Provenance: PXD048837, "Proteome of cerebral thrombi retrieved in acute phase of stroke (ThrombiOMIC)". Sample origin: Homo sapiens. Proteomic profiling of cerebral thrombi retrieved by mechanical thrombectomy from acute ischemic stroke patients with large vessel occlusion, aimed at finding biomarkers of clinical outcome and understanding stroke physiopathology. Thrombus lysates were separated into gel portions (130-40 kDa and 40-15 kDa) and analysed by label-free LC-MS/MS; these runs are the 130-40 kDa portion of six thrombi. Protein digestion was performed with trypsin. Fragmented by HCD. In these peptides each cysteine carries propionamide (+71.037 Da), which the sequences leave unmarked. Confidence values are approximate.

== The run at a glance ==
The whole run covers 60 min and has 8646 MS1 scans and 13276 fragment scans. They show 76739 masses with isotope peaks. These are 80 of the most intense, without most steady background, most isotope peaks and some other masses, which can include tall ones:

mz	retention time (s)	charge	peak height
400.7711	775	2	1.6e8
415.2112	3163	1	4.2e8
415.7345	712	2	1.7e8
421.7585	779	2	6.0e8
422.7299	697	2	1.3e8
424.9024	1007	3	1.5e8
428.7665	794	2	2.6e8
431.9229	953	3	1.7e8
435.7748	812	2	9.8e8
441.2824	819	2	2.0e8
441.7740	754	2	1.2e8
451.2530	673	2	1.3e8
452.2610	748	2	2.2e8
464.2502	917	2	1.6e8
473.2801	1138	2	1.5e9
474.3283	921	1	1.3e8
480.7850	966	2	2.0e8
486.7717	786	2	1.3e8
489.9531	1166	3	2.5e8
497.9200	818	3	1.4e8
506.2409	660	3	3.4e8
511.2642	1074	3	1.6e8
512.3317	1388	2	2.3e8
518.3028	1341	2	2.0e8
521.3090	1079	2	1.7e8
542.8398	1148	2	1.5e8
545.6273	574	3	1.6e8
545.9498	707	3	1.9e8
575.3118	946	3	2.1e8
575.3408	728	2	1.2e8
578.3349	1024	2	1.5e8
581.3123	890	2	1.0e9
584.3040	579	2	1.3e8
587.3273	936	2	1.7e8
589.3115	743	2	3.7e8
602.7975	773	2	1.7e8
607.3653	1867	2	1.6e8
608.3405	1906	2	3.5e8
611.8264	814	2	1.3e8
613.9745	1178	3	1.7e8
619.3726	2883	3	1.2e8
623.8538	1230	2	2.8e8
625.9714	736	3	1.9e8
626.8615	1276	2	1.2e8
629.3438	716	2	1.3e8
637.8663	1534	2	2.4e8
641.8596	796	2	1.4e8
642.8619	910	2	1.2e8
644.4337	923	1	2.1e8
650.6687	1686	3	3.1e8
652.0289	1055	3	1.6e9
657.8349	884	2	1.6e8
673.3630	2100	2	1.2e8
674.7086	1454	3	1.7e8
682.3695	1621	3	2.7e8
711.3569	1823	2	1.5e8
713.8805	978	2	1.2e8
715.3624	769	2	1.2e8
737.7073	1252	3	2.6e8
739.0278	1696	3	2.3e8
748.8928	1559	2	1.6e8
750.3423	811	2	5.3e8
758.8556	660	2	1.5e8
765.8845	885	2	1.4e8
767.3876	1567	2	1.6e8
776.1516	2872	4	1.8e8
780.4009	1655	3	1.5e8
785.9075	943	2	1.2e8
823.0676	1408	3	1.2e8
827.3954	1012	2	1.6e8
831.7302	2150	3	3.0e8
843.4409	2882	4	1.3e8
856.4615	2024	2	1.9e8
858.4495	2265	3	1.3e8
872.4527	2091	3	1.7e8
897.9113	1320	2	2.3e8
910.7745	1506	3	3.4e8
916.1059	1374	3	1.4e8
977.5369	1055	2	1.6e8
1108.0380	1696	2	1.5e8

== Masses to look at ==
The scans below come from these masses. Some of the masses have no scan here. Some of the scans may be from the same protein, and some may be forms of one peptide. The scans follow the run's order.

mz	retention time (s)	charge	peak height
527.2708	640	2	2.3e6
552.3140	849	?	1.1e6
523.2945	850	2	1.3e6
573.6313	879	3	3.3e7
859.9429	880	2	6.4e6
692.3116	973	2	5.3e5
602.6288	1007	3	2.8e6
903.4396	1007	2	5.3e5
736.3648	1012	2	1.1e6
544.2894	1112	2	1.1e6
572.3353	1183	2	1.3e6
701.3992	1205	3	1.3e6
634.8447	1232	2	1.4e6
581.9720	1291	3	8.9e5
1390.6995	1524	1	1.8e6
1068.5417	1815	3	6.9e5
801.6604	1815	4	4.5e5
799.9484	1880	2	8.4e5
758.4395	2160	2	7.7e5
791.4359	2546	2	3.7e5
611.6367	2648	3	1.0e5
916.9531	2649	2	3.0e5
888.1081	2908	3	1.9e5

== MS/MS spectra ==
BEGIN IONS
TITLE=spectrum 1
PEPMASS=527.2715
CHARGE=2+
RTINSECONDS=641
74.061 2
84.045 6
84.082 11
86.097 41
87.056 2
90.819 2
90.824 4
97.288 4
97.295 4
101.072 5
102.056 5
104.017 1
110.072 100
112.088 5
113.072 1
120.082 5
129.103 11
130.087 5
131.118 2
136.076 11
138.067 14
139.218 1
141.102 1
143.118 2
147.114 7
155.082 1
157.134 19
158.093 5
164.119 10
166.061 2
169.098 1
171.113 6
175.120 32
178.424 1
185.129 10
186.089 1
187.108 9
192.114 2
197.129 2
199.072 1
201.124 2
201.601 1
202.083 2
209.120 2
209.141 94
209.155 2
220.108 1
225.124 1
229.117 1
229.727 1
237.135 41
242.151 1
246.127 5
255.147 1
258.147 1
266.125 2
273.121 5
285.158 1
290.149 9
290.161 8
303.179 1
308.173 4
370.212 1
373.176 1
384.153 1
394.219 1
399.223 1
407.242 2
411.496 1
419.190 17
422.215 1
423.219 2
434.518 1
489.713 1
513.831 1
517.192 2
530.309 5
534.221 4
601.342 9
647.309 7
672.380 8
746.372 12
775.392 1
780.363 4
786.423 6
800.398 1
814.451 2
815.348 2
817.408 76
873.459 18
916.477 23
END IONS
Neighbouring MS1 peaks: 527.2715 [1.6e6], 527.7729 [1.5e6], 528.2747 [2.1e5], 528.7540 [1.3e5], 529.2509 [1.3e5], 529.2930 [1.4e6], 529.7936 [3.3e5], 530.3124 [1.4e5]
Proposed sequence: HVAVLDEDR
Confidence in the match: very high, 99%
Explained peaks:
110.072,immonium H
209.141,a2
817.408,y7
237.135,b2
86.097,immonium L/I
175.120,y1
916.477,y8
419.190,y3
746.372,y6
290.149,y2
290.161,b3-18
647.309,y5
171.113,int VA
84.045,immonium E-18
102.056,immonium E
273.121,y2-17
158.093,y1-17
112.088,immonium R-17
308.173,b3
534.221,y4
143.118,int VA-28
407.242,b4
517.192,y4-17
399.223,int AVLD

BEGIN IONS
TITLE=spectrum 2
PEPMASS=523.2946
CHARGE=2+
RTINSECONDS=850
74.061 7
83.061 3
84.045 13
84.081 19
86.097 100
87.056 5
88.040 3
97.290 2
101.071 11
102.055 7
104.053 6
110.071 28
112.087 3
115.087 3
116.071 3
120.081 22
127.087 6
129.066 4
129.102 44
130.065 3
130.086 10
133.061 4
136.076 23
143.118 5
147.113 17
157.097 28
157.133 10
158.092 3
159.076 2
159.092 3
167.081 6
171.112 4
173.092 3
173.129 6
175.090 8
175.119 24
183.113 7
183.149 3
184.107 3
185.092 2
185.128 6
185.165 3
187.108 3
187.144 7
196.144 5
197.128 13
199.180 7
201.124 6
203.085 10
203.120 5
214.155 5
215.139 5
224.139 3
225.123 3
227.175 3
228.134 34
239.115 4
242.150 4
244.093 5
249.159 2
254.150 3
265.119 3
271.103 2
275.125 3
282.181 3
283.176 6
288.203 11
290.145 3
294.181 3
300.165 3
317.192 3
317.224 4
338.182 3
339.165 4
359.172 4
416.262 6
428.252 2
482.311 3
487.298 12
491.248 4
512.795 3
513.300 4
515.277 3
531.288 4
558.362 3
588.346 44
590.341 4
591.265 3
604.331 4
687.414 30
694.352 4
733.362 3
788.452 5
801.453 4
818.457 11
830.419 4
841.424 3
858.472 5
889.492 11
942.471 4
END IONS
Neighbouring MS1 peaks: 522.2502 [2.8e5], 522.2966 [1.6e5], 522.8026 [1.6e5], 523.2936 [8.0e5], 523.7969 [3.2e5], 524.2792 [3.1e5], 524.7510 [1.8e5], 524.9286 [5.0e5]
Proposed sequence: GVAMVTAVAAR
Confidence in the match: very high, 99%
Explained peaks:
129.102,a2
588.346,y6
228.134,b3
687.414,y7
157.097,b2
175.119,y1
487.298,y5
818.457,y8
889.492,y9
74.061,immonium T
104.053,immonium M
416.262,y4
359.172,b4
242.150,int AVA
317.192,y3
112.087,immonium R-17
158.092,y1-17
300.165,y3-17

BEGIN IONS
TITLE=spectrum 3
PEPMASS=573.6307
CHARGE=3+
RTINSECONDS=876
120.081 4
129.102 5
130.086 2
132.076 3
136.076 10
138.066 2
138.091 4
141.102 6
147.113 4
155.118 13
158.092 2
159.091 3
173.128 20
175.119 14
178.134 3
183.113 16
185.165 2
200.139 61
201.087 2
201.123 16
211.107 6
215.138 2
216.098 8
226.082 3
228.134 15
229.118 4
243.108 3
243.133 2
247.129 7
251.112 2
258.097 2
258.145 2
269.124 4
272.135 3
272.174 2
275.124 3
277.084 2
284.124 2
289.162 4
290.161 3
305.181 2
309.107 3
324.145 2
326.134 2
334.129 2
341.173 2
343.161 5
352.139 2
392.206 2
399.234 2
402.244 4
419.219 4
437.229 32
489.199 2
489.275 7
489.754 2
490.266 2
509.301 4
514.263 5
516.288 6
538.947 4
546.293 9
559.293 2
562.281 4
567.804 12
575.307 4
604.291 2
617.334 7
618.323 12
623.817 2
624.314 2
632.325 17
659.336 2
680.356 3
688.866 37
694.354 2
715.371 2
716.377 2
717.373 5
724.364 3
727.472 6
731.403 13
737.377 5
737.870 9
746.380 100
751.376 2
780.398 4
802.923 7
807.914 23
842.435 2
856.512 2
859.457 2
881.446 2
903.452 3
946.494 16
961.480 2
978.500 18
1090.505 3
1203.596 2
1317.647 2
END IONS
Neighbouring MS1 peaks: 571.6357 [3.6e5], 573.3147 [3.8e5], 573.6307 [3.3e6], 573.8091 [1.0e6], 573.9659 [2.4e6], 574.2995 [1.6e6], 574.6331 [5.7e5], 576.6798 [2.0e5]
Proposed sequence: NLDIERPTYTNLNR
Confidence in the match: very high, 99%
Explained peaks:
746.380,y12(2+)
200.139,a2
688.866,y11(2+)
978.500,y8
632.325,y10(2+)
201.123,int LD-28
228.134,b2
175.119,y1
567.804,y9(2+)
136.076,immonium Y
737.870,y12-17(2+)
216.098,int TN
802.923,y13(2+)
617.334,y5
516.288,y4
211.107,b2-17
737.377,y12-18(2+)
343.161,b3
514.263,int DIER
402.244,y3
289.162,y2
780.398,y6
229.118,int LD
724.364,b6-17
272.135,y2-17
680.356,y11-17(2+)
961.480,y8-17
489.754,y8(2+)
1203.596,b10
881.446,y7
158.092,y1-17
624.314,y10-17(2+) iso1
623.817,y10-17(2+)
243.133,int IE
399.234,int IER
326.134,b3-17
215.138,int IE-28
1317.647,b11
559.293,y9-17(2+)

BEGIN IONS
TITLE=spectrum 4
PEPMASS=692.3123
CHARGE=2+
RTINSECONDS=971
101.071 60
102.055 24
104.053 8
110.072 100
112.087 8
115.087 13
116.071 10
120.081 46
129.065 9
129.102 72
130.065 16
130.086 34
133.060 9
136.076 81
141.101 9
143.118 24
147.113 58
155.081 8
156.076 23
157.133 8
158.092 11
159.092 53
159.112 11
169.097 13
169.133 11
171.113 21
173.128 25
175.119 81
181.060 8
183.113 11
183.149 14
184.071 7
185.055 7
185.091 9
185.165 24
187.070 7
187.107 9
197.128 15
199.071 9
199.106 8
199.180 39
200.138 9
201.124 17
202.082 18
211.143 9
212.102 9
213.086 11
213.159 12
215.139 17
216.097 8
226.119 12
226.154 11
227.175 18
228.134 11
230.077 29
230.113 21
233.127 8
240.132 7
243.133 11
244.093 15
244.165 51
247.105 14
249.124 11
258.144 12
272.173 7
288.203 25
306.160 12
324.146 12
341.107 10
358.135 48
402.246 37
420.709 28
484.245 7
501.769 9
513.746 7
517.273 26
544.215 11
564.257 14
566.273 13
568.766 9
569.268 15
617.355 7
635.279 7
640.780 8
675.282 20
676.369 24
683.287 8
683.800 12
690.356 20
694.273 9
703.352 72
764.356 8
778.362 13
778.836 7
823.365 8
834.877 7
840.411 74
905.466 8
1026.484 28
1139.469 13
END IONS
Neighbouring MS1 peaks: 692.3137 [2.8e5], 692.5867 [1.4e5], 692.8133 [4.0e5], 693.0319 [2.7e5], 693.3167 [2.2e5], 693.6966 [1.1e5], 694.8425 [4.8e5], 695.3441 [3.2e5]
Proposed sequence: NDQWHWDNIR
Confidence in the match: very high, 99%
Explained peaks:
110.072,immonium H
175.119,y1
840.411,y6
703.352,y5
101.071,immonium Q
159.092,immonium W
358.135,b3
402.246,y3
230.077,b2
1026.484,y7
420.709,y6(2+)
517.273,y4
288.203,y2
202.082,a2
569.268,y8-17(2+)
683.800,parent-17(2+)
544.215,b4
158.092,y1-17
341.107,b3-17
112.087,immonium R-17
513.746,y7(2+)

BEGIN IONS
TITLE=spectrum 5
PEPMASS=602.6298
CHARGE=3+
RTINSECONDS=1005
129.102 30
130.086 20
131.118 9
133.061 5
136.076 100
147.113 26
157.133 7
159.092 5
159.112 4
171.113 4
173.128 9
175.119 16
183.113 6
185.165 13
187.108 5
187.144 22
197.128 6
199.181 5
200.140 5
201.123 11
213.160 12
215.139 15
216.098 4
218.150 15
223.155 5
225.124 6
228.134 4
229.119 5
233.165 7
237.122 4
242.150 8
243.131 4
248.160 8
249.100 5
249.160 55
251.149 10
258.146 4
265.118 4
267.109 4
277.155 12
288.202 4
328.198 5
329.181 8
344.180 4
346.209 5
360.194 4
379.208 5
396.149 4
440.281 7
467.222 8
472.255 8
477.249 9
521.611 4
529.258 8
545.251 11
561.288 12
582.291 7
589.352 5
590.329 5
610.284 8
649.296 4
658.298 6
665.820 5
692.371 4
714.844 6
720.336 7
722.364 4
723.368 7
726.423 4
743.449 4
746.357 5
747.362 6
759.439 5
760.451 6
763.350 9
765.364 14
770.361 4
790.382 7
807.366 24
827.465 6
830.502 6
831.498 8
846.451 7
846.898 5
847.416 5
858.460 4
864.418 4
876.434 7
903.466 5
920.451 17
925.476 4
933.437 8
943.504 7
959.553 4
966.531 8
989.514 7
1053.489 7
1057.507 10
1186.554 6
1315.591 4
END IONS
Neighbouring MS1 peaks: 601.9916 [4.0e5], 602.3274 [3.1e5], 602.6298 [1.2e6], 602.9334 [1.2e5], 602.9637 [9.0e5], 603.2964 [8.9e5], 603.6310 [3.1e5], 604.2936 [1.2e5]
Proposed sequence: LYTLEEHLSNEMQAK
Confidence in the match: very high, 99%
Explained peaks:
136.076,immonium Y
249.160,a2
129.102,y1-18
147.113,y1
807.366,y7
187.144,int TL-28
130.086,y1-17
920.451,y8
218.150,y2
215.139,int TL
765.364,y13(2+)
277.155,b2
201.123,y2-17
1057.507,y9
251.149,int HL
477.249,y4
529.258,y9(2+)
467.222,int EHLS
329.181,y3-17
720.336,y6
197.128,int TL-18
658.298,y11(2+)
1186.554,y10
714.844,y12(2+)
249.100,int EH-18
200.140,y2-18
346.209,y3
223.155,int HL-28
328.198,y3-18
846.898,y14(2+)
396.149,int EEH
1315.591,y11
265.118,int YT
237.122,int YT-28
344.180,int TLE
360.194,b3-18
649.296,y11-18(2+)
267.109,int EH
Likely co-fragmented peptide: LQHLENELTHDIITK (3+, m/z 601.99): b2 242.150, y2 248.160, b3 379.208, y5 589.352, y7 827.465, b7 864.418

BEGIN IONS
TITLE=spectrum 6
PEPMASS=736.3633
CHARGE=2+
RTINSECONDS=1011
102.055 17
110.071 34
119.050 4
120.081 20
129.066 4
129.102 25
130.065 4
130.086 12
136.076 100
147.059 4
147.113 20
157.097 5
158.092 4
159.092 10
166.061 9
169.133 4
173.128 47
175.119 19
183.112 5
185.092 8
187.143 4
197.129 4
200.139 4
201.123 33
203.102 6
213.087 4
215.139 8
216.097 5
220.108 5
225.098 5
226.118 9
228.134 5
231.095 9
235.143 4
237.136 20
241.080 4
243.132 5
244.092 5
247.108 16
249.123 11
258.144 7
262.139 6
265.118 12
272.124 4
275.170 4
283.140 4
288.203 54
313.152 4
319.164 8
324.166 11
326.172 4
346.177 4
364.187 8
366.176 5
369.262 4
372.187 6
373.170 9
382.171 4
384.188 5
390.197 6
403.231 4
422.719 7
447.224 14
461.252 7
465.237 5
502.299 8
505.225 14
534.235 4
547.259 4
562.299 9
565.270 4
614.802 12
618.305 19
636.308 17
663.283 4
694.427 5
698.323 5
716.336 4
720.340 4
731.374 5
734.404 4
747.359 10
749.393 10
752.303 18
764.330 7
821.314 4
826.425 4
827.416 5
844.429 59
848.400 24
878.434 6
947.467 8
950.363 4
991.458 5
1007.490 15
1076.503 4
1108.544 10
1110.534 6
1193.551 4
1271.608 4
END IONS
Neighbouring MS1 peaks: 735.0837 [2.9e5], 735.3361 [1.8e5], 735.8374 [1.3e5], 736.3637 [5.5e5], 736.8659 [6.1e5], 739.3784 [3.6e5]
Proposed sequence: SLYTYPQGTWQK
Confidence in the match: very high, 99%
Explained peaks:
136.076,immonium Y
844.429,y7
173.128,a2
201.123,b2
129.102,y1-18
147.113,y1
636.308,y10(2+)
1007.490,y8
447.224,b4-18
130.086,y1-17
159.092,immonium W
1108.544,y9
562.299,y4
364.187,b3
461.252,y3
422.719,y7(2+)
258.144,y2-17
827.416,y7-17
183.112,b2-18
698.323,int PQGTWQ
384.188,int PQGT
465.237,b4
1271.608,y10
826.425,y7-18
346.177,b3-18
283.140,int PQG
275.170,y2

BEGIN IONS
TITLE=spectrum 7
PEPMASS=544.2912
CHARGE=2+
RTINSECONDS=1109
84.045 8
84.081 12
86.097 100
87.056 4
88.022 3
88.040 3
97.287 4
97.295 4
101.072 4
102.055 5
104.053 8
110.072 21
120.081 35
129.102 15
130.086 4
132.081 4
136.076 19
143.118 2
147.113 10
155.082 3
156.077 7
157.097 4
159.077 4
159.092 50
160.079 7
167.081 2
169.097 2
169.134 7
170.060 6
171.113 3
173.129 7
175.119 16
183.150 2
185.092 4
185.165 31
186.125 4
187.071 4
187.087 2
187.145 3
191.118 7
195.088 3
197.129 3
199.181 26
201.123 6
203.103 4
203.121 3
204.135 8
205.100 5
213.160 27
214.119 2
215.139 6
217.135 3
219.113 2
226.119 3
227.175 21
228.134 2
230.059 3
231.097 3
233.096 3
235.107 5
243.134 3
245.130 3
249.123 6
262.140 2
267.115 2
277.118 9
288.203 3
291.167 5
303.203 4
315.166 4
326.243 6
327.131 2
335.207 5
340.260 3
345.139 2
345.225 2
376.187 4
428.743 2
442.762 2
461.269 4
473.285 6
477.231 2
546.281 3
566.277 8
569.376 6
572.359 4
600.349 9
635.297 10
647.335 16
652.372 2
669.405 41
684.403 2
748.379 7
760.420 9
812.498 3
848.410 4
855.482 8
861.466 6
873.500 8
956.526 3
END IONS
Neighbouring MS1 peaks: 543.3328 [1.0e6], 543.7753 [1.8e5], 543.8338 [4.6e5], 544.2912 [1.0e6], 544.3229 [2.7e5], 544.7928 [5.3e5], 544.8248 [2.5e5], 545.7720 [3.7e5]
Proposed sequence: MTWPVQAVR
Confidence in the match: high, 95%
Explained peaks:
159.092,immonium W
669.405,y6
175.119,y1
855.482,y7
104.053,immonium M
84.045,immonium Q-17
473.285,y4
205.100,a2
335.207,y6(2+)
572.359,y5
101.072,immonium Q
956.526,y8
233.096,b2
345.225,y3
652.372,y6-17

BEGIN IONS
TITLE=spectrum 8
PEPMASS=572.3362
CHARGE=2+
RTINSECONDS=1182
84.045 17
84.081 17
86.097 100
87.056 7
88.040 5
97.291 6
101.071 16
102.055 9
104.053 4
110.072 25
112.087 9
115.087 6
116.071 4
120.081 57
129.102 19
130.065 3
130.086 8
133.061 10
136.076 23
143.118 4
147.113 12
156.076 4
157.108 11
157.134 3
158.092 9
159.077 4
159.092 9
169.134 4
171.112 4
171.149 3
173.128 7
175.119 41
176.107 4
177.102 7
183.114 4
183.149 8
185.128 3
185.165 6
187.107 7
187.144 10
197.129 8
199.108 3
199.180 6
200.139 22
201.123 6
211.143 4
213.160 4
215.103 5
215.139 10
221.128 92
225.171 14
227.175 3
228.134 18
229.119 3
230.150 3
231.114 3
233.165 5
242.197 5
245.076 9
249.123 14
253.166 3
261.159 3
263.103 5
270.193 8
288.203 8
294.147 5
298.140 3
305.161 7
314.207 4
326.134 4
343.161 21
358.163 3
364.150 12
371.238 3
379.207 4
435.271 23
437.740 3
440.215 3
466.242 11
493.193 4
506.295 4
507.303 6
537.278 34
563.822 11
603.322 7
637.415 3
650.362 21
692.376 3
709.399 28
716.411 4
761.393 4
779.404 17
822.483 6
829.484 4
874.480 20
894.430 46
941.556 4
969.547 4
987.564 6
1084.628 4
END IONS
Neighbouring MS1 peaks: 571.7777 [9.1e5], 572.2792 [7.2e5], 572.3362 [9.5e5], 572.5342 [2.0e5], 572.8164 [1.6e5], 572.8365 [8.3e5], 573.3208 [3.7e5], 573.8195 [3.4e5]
Proposed sequence: RIPLNDLFR
Confidence in the match: very high, 98%
Explained peaks:
86.097,immonium L/I
120.081,immonium F
175.119,y1
709.399,b6
435.271,y3
343.161,int LND
874.480,y7
563.822,parent-17(2+)
157.108,y1-18
158.092,y1-17
112.087,immonium R-17
270.193,b2
87.056,immonium N
305.161,y2-17
822.483,b7
987.564,y8
88.040,immonium D
242.197,a2
969.547,b8
941.556,a8
437.740,y7(2+)
692.376,b6-17
253.166,b2-17
440.215,int PLND

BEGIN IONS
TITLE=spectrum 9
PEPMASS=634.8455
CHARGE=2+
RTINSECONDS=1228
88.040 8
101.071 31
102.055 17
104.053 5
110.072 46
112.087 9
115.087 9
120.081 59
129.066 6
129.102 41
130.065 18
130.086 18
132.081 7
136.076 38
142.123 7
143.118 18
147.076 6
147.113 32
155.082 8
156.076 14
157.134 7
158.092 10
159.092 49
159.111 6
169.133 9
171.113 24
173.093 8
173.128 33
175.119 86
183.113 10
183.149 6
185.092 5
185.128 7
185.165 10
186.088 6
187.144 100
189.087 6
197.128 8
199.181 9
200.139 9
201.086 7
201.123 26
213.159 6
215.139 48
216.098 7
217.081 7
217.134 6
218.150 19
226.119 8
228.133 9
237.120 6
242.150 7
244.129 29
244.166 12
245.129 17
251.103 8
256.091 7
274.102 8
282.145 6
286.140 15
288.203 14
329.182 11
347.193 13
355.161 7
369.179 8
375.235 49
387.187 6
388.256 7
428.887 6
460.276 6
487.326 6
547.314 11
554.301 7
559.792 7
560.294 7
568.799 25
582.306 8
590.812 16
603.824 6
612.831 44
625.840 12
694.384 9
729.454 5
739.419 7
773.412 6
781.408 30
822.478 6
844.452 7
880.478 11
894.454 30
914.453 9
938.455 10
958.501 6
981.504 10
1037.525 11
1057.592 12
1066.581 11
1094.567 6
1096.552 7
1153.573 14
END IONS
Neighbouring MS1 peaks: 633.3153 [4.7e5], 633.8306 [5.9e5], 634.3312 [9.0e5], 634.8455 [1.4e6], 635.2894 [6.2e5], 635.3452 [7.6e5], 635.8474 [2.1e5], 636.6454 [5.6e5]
Proposed sequence: QSPEIPLESLR
Confidence in the match: low, 50%
Explained peaks:
175.119,y1
375.235,y3
101.071,a1
894.454,b8
102.055,immonium E
288.203,y2
625.840,parent-18(2+)
1066.581,a10
158.092,y1-17
112.087,immonium R-17
216.098,b2
1094.567,b10
Likely co-fragmented peptide: IGDTVSFSIEAK (2+, m/z 633.83): y1 147.113, b2 171.113, y2 218.150, b3 286.140, y3 347.193, b4 387.187, y4 460.276, y7 781.408, y8 880.478, y10 1096.552, y11 1153.573

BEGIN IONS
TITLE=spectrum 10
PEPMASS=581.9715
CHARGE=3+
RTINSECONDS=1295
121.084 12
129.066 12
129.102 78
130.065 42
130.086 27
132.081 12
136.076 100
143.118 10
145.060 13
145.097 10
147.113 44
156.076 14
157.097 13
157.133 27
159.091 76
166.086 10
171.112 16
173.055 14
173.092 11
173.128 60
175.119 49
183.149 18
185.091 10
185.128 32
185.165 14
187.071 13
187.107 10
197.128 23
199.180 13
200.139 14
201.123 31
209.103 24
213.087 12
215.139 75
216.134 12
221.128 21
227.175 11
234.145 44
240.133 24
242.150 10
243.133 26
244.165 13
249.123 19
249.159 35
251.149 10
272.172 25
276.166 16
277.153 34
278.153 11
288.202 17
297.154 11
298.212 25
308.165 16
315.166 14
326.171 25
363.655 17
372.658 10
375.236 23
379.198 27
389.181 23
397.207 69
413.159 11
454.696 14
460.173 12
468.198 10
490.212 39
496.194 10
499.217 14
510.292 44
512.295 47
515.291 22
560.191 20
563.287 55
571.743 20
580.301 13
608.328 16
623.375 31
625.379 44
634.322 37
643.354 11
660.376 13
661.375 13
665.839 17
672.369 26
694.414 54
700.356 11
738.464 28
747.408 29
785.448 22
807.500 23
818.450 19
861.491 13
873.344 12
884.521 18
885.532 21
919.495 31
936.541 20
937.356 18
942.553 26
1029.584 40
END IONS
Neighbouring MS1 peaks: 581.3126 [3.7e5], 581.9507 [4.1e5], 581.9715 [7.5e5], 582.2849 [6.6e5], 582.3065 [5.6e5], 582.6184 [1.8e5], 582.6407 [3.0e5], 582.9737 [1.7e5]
Proposed sequence: GSLGVDGESGFLLHVTR
Confidence in the match: very high, 99%
Explained peaks:
175.119,y1
512.295,y4
625.379,y5
1029.584,y9
738.464,y6
942.553,y8
240.133,b3-18
375.236,y3
515.291,y9(2+)
885.532,y7
665.839,y12(2+)
276.166,y2
608.328,y11(2+)
315.166,b4
145.060,b2
297.154,b4-18
Likely co-fragmented peptide: AHM[+15.9949]GM[+15.9949]FTELAILYSK (3+, m/z 581.95): y1 147.113, b2 209.103, y2 234.145, y3 397.207, b4 413.159, y4 510.292, y5 623.375, y6 694.414, y7 807.500, y8 936.541, b8 937.356

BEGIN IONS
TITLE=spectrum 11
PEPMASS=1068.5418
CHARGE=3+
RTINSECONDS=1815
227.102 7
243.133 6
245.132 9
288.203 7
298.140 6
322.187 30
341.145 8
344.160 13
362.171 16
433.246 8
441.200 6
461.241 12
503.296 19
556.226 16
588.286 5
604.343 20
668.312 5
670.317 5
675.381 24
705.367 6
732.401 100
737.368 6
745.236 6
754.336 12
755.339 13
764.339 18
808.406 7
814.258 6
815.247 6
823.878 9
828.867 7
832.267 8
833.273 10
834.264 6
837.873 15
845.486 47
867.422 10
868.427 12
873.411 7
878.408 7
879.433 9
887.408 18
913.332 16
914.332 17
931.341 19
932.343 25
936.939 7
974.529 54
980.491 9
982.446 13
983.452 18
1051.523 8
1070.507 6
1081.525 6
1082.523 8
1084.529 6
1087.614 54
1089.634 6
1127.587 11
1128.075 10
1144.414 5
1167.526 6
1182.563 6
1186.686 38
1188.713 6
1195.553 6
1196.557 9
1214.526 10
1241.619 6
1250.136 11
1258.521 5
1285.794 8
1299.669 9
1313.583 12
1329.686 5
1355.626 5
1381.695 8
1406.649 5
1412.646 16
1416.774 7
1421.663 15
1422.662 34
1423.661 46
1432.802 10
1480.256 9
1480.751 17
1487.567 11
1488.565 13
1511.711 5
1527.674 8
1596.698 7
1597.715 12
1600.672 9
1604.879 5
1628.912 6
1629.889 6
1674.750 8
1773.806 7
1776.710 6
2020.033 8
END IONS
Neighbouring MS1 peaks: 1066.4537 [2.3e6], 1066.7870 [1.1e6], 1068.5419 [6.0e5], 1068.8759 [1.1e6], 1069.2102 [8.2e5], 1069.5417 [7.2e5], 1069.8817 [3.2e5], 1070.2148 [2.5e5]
Proposed sequence: MLPTYVGSTPHGTEQGDFVVLELGATGASLR
Confidence in the match: very high, 99%
Explained peaks:
732.401,y8
974.529,y10
1087.614,y11
845.486,y9
1186.686,y12
675.381,y7
604.343,y6
503.296,y5
1480.751,y29(2+) iso1
362.171,int PTY
344.160,int PTY-18
461.241,int PTYV
1127.587,y22(2+)
1250.136,y25(2+)
1432.802,y14
245.132,b2
1299.669,y26(2+)
1480.256,y29(2+)
2020.033,y20
288.203,y2
705.367,b6
1241.619,b12
1604.879,y16
588.286,b5-18

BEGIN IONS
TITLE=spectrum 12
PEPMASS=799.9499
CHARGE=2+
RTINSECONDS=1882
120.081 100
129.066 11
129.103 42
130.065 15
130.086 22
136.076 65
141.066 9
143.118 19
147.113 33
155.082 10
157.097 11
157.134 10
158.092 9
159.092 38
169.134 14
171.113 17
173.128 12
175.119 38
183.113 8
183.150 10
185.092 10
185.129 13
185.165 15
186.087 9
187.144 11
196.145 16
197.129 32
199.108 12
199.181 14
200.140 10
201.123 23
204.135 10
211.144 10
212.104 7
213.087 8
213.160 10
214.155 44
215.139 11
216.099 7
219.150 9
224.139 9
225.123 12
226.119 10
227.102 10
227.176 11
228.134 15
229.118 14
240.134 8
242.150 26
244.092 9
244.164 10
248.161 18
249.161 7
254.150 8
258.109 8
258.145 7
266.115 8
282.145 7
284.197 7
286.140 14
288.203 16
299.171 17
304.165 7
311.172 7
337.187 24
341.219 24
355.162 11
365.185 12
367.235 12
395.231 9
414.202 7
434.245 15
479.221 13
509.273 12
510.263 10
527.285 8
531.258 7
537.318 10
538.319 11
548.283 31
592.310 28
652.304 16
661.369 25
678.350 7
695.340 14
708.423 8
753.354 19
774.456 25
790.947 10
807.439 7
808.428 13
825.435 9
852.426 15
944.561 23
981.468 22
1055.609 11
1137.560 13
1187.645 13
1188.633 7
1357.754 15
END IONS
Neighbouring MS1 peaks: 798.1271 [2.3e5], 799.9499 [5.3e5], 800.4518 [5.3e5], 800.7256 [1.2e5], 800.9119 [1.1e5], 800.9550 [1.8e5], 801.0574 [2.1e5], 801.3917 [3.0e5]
Proposed sequence: QLGLDQGILLNWTK
Confidence in the match: very high, 99%
Explained peaks:
214.155,a2
129.103,y1-18
159.092,immonium W
147.113,y1
548.283,y4
242.150,b2
774.456,y6
661.369,y5
341.219,int LLN
944.561,y8
130.086,y1-17
248.161,y2
299.171,b3
1357.754,y12
434.245,y3
286.140,int GLD
695.340,b7-17
808.428,b8-17
1187.645,y10
509.273,b5-18
225.123,b2-17
790.947,parent-18(2+)
510.263,b5-17
395.231,b4-17
224.139,b2-18
527.285,b5
531.258,y4-17
282.145,b3-17
414.202,int GLDQ
807.439,b8-18
284.197,int LGL

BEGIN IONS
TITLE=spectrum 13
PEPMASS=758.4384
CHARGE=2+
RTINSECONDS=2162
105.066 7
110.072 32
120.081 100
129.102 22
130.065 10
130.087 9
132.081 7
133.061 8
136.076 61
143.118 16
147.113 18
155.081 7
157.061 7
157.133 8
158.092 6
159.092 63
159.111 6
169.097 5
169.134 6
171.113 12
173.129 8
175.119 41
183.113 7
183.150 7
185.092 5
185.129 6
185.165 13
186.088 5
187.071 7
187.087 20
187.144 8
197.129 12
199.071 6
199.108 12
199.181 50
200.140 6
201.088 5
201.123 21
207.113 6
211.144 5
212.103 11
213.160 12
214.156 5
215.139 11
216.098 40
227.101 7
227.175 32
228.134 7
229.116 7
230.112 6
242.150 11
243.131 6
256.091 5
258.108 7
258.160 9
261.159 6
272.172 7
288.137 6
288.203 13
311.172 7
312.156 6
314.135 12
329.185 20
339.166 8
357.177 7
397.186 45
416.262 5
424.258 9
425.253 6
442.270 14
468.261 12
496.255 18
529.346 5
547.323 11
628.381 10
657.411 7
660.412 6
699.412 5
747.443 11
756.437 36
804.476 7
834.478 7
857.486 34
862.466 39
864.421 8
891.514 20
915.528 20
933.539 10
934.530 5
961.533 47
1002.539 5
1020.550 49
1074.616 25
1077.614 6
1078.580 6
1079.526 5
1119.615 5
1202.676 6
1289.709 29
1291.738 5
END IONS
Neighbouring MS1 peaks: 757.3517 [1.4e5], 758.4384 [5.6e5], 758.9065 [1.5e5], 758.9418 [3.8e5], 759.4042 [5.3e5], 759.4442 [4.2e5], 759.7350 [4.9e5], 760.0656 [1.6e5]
Proposed sequence: LISQIVS[+27.9949]SITASLR
Confidence in the match: moderate, 80%
Alternative assignments: LISQIVSS[+27.9949]ITASLR [very low, 10%]
Explained peaks, assuming the first:
199.181,a2
961.533,y9
175.119,y1
862.466,y8
227.175,b2
1289.709,y12
1074.616,y10
329.185,int ISQ
442.270,b4
288.203,y2
547.323,y5
747.443,y7
424.258,b4-18
311.172,int ISQ-18
158.092,y1-17
1202.676,y11
660.412,y6

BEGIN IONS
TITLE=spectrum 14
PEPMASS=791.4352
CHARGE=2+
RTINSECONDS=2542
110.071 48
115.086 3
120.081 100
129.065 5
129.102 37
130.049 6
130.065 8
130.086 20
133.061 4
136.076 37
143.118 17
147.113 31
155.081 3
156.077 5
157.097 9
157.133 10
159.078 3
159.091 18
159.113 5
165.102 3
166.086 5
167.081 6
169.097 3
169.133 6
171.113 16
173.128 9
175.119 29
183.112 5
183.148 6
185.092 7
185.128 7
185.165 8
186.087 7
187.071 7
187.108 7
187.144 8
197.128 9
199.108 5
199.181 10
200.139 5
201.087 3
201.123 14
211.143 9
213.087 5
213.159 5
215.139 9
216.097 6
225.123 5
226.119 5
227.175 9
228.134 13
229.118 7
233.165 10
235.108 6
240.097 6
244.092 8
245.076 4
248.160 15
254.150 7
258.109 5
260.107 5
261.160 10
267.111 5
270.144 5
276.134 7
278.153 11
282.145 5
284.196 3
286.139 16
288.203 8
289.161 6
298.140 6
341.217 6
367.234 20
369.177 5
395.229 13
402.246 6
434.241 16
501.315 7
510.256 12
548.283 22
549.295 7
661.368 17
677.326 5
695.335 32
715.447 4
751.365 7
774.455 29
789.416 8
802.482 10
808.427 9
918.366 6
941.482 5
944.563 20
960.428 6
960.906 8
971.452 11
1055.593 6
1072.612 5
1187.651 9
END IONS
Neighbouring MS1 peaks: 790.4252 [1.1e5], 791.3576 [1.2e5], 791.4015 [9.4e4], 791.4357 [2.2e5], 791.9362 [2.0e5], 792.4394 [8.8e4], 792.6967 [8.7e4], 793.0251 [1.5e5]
Against scan 12, this peptide measures about 17.03 Da lighter. Recurring here: that scan's y1, y2, y3, y4, y5, y6, y8 and y10. Moved by the same mass: scan 12's b2 to 225.123, b3 to 282.145, b5 to 510.256.
Proposed sequence: [-17.0265]-QLGLDQGILLNWTK
Confidence in the match: very high, 99%
Explained peaks:
129.102,y1-18
695.335,b7
147.113,y1
774.455,y6
548.283,y4
367.234,a4
130.086,y1-17
944.563,y8
159.091,immonium W
661.368,y5
434.241,y3
286.139,int GLD
248.160,y2
395.229,b4
510.256,b5
197.128,a2
1187.651,y10
808.427,b8
254.150,a3
1055.593,y9-17
341.217,int LLN
225.123,b2
677.326,b7-18
282.145,b3
1072.612,y9
284.196,int LGL

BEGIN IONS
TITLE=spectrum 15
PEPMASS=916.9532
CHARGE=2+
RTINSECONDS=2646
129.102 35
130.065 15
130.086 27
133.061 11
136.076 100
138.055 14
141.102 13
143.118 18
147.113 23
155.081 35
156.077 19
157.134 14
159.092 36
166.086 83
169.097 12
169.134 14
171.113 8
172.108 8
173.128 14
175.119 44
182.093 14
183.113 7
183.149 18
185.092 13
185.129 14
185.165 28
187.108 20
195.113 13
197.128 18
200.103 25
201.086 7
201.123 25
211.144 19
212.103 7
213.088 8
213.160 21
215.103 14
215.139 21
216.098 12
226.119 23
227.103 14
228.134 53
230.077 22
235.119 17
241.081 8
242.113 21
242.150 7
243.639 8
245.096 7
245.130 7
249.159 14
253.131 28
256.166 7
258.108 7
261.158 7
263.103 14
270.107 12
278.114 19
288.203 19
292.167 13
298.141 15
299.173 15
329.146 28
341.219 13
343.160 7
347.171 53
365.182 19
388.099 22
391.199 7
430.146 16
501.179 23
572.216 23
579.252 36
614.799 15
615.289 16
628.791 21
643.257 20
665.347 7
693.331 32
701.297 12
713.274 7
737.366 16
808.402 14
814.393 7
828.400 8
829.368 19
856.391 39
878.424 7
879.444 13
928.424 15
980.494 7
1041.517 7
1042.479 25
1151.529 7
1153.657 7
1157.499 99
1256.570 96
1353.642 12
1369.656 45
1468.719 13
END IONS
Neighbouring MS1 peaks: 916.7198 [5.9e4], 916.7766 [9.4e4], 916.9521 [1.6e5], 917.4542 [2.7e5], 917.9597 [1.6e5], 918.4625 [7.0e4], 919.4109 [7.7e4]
Proposed sequence: NDVVQHYWDVLVQAF
Confidence in the match: very high, 99%
Explained peaks:
136.076,immonium Y
1157.499,b9
1256.570,b10
166.086,y1
347.171,y3-18
1369.656,b11
856.391,b7
159.092,immonium W
579.252,b9(2+)
693.331,b6
329.146,b3
1042.479,b8
230.077,b2
628.791,b10(2+)
365.182,y3
299.173,int VQA
1468.719,b12
341.219,int LVQ
828.400,a7

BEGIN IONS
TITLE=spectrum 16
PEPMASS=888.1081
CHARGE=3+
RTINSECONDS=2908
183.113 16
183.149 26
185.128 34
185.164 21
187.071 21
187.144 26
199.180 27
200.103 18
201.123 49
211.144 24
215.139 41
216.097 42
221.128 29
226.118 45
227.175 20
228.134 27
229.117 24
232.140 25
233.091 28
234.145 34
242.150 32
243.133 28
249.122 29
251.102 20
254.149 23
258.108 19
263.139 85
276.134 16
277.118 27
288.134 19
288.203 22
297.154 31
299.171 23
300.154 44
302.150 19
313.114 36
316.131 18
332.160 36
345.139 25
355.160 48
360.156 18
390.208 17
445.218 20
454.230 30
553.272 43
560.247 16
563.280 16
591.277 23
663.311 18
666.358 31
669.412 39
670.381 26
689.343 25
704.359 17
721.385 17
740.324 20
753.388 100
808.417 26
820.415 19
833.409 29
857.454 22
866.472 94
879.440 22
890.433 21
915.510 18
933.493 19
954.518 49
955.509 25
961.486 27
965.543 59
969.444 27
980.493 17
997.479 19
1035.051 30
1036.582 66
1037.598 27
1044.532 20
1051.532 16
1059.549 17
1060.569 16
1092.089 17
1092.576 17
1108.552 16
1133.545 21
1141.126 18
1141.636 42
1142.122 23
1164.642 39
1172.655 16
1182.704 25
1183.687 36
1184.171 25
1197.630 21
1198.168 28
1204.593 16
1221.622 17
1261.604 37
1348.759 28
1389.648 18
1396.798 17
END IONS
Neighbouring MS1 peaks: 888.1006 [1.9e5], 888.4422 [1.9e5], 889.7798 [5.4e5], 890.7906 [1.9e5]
Proposed sequence: SQEFVIPQEVMLGAGQQLFDFAAH
Confidence in the match: moderate, 70%
Explained peaks:
216.097,b2
1261.604,y12
345.139,b3
591.277,b5
1133.545,y10
445.218,y4
820.415,y7
704.359,b6
563.280,a5
560.247,y5
1204.593,y11

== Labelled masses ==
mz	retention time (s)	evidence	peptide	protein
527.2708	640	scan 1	HVAVLDEDR	HK3
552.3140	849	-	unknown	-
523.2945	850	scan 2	GVAMVTAVAAR	HK3
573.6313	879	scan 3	NLDIERPTYTNLNR	TUBA1B (or a close relative)
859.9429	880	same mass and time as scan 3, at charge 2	NLDIERPTYTNLNR	TUBA1B (or a close relative)
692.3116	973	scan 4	NDQWHWDNIR	ROCK2
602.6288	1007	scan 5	LYTLEEHLSNEMQAK	ROCK2
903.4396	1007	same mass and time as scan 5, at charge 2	LYTLEEHLSNEMQAK	ROCK2
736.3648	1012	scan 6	SLYTYPQGTWQK	CD226
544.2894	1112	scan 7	MTWPVQAVR	CD226
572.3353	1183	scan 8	RIPLNDLFR	LAMP2
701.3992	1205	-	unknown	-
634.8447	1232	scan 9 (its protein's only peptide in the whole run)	QSPEIPLESLR (only a guess)	RYR3, if the peptide is right (rests on one peptide)
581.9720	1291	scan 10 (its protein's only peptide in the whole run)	GSLGVDGESGFLLHVTR	FAM234A (rests on one peptide)
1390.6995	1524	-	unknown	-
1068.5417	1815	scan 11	MLPTYVGSTPHGTEQGDFVVLELGATGASLR	HK3
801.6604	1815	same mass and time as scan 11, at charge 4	MLPTYVGSTPHGTEQGDFVVLELGATGASLR	HK3
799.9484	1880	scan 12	QLGLDQGILLNWTK	HK3
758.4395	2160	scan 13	LISQIVS[+27.9949]SITASLR (site uncertain)	TUBA1B (or a close relative)
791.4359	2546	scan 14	[-17.0265]-QLGLDQGILLNWTK	HK3
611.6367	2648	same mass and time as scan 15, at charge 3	NDVVQHYWDVLVQAF	LAMP2
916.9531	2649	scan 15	NDVVQHYWDVLVQAF	LAMP2
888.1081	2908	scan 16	SQEFVIPQEVMLGAGQQLFDFAAH (uncertain)	HK3, if the peptide is right

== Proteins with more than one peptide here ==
- Scans 1, 2, 11, 12 and 14: 4 peptides of Hexokinase-3 (HK3, P52790). These scans cover residues 74-104, 257-265, 465-475 and 614-627 of its 923 residues. Scan 16 may belong here too.
- Scans 3 and 13: 2 peptides of Tubulin alpha-1B chain (TUBA1B, P68363). These scans cover residues 216-243 of its 451 residues. Each could also come from a close relative.
- Scans 4 and 5: 2 peptides of Rho-associated protein kinase 2 (ROCK2, O75116). These scans cover residues 356-365 and 449-463 of its 1388 residues.
- Scans 6 and 7: 2 peptides of CD226 antigen (CD226, Q15762). These scans cover residues 109-120 and 156-164 of its 336 residues.
- Scans 8 and 15: 2 peptides of Lysosome-associated membrane glycoprotein 2 (LAMP2, P13473). These scans cover residues 144-152 and 162-176 of its 410 residues.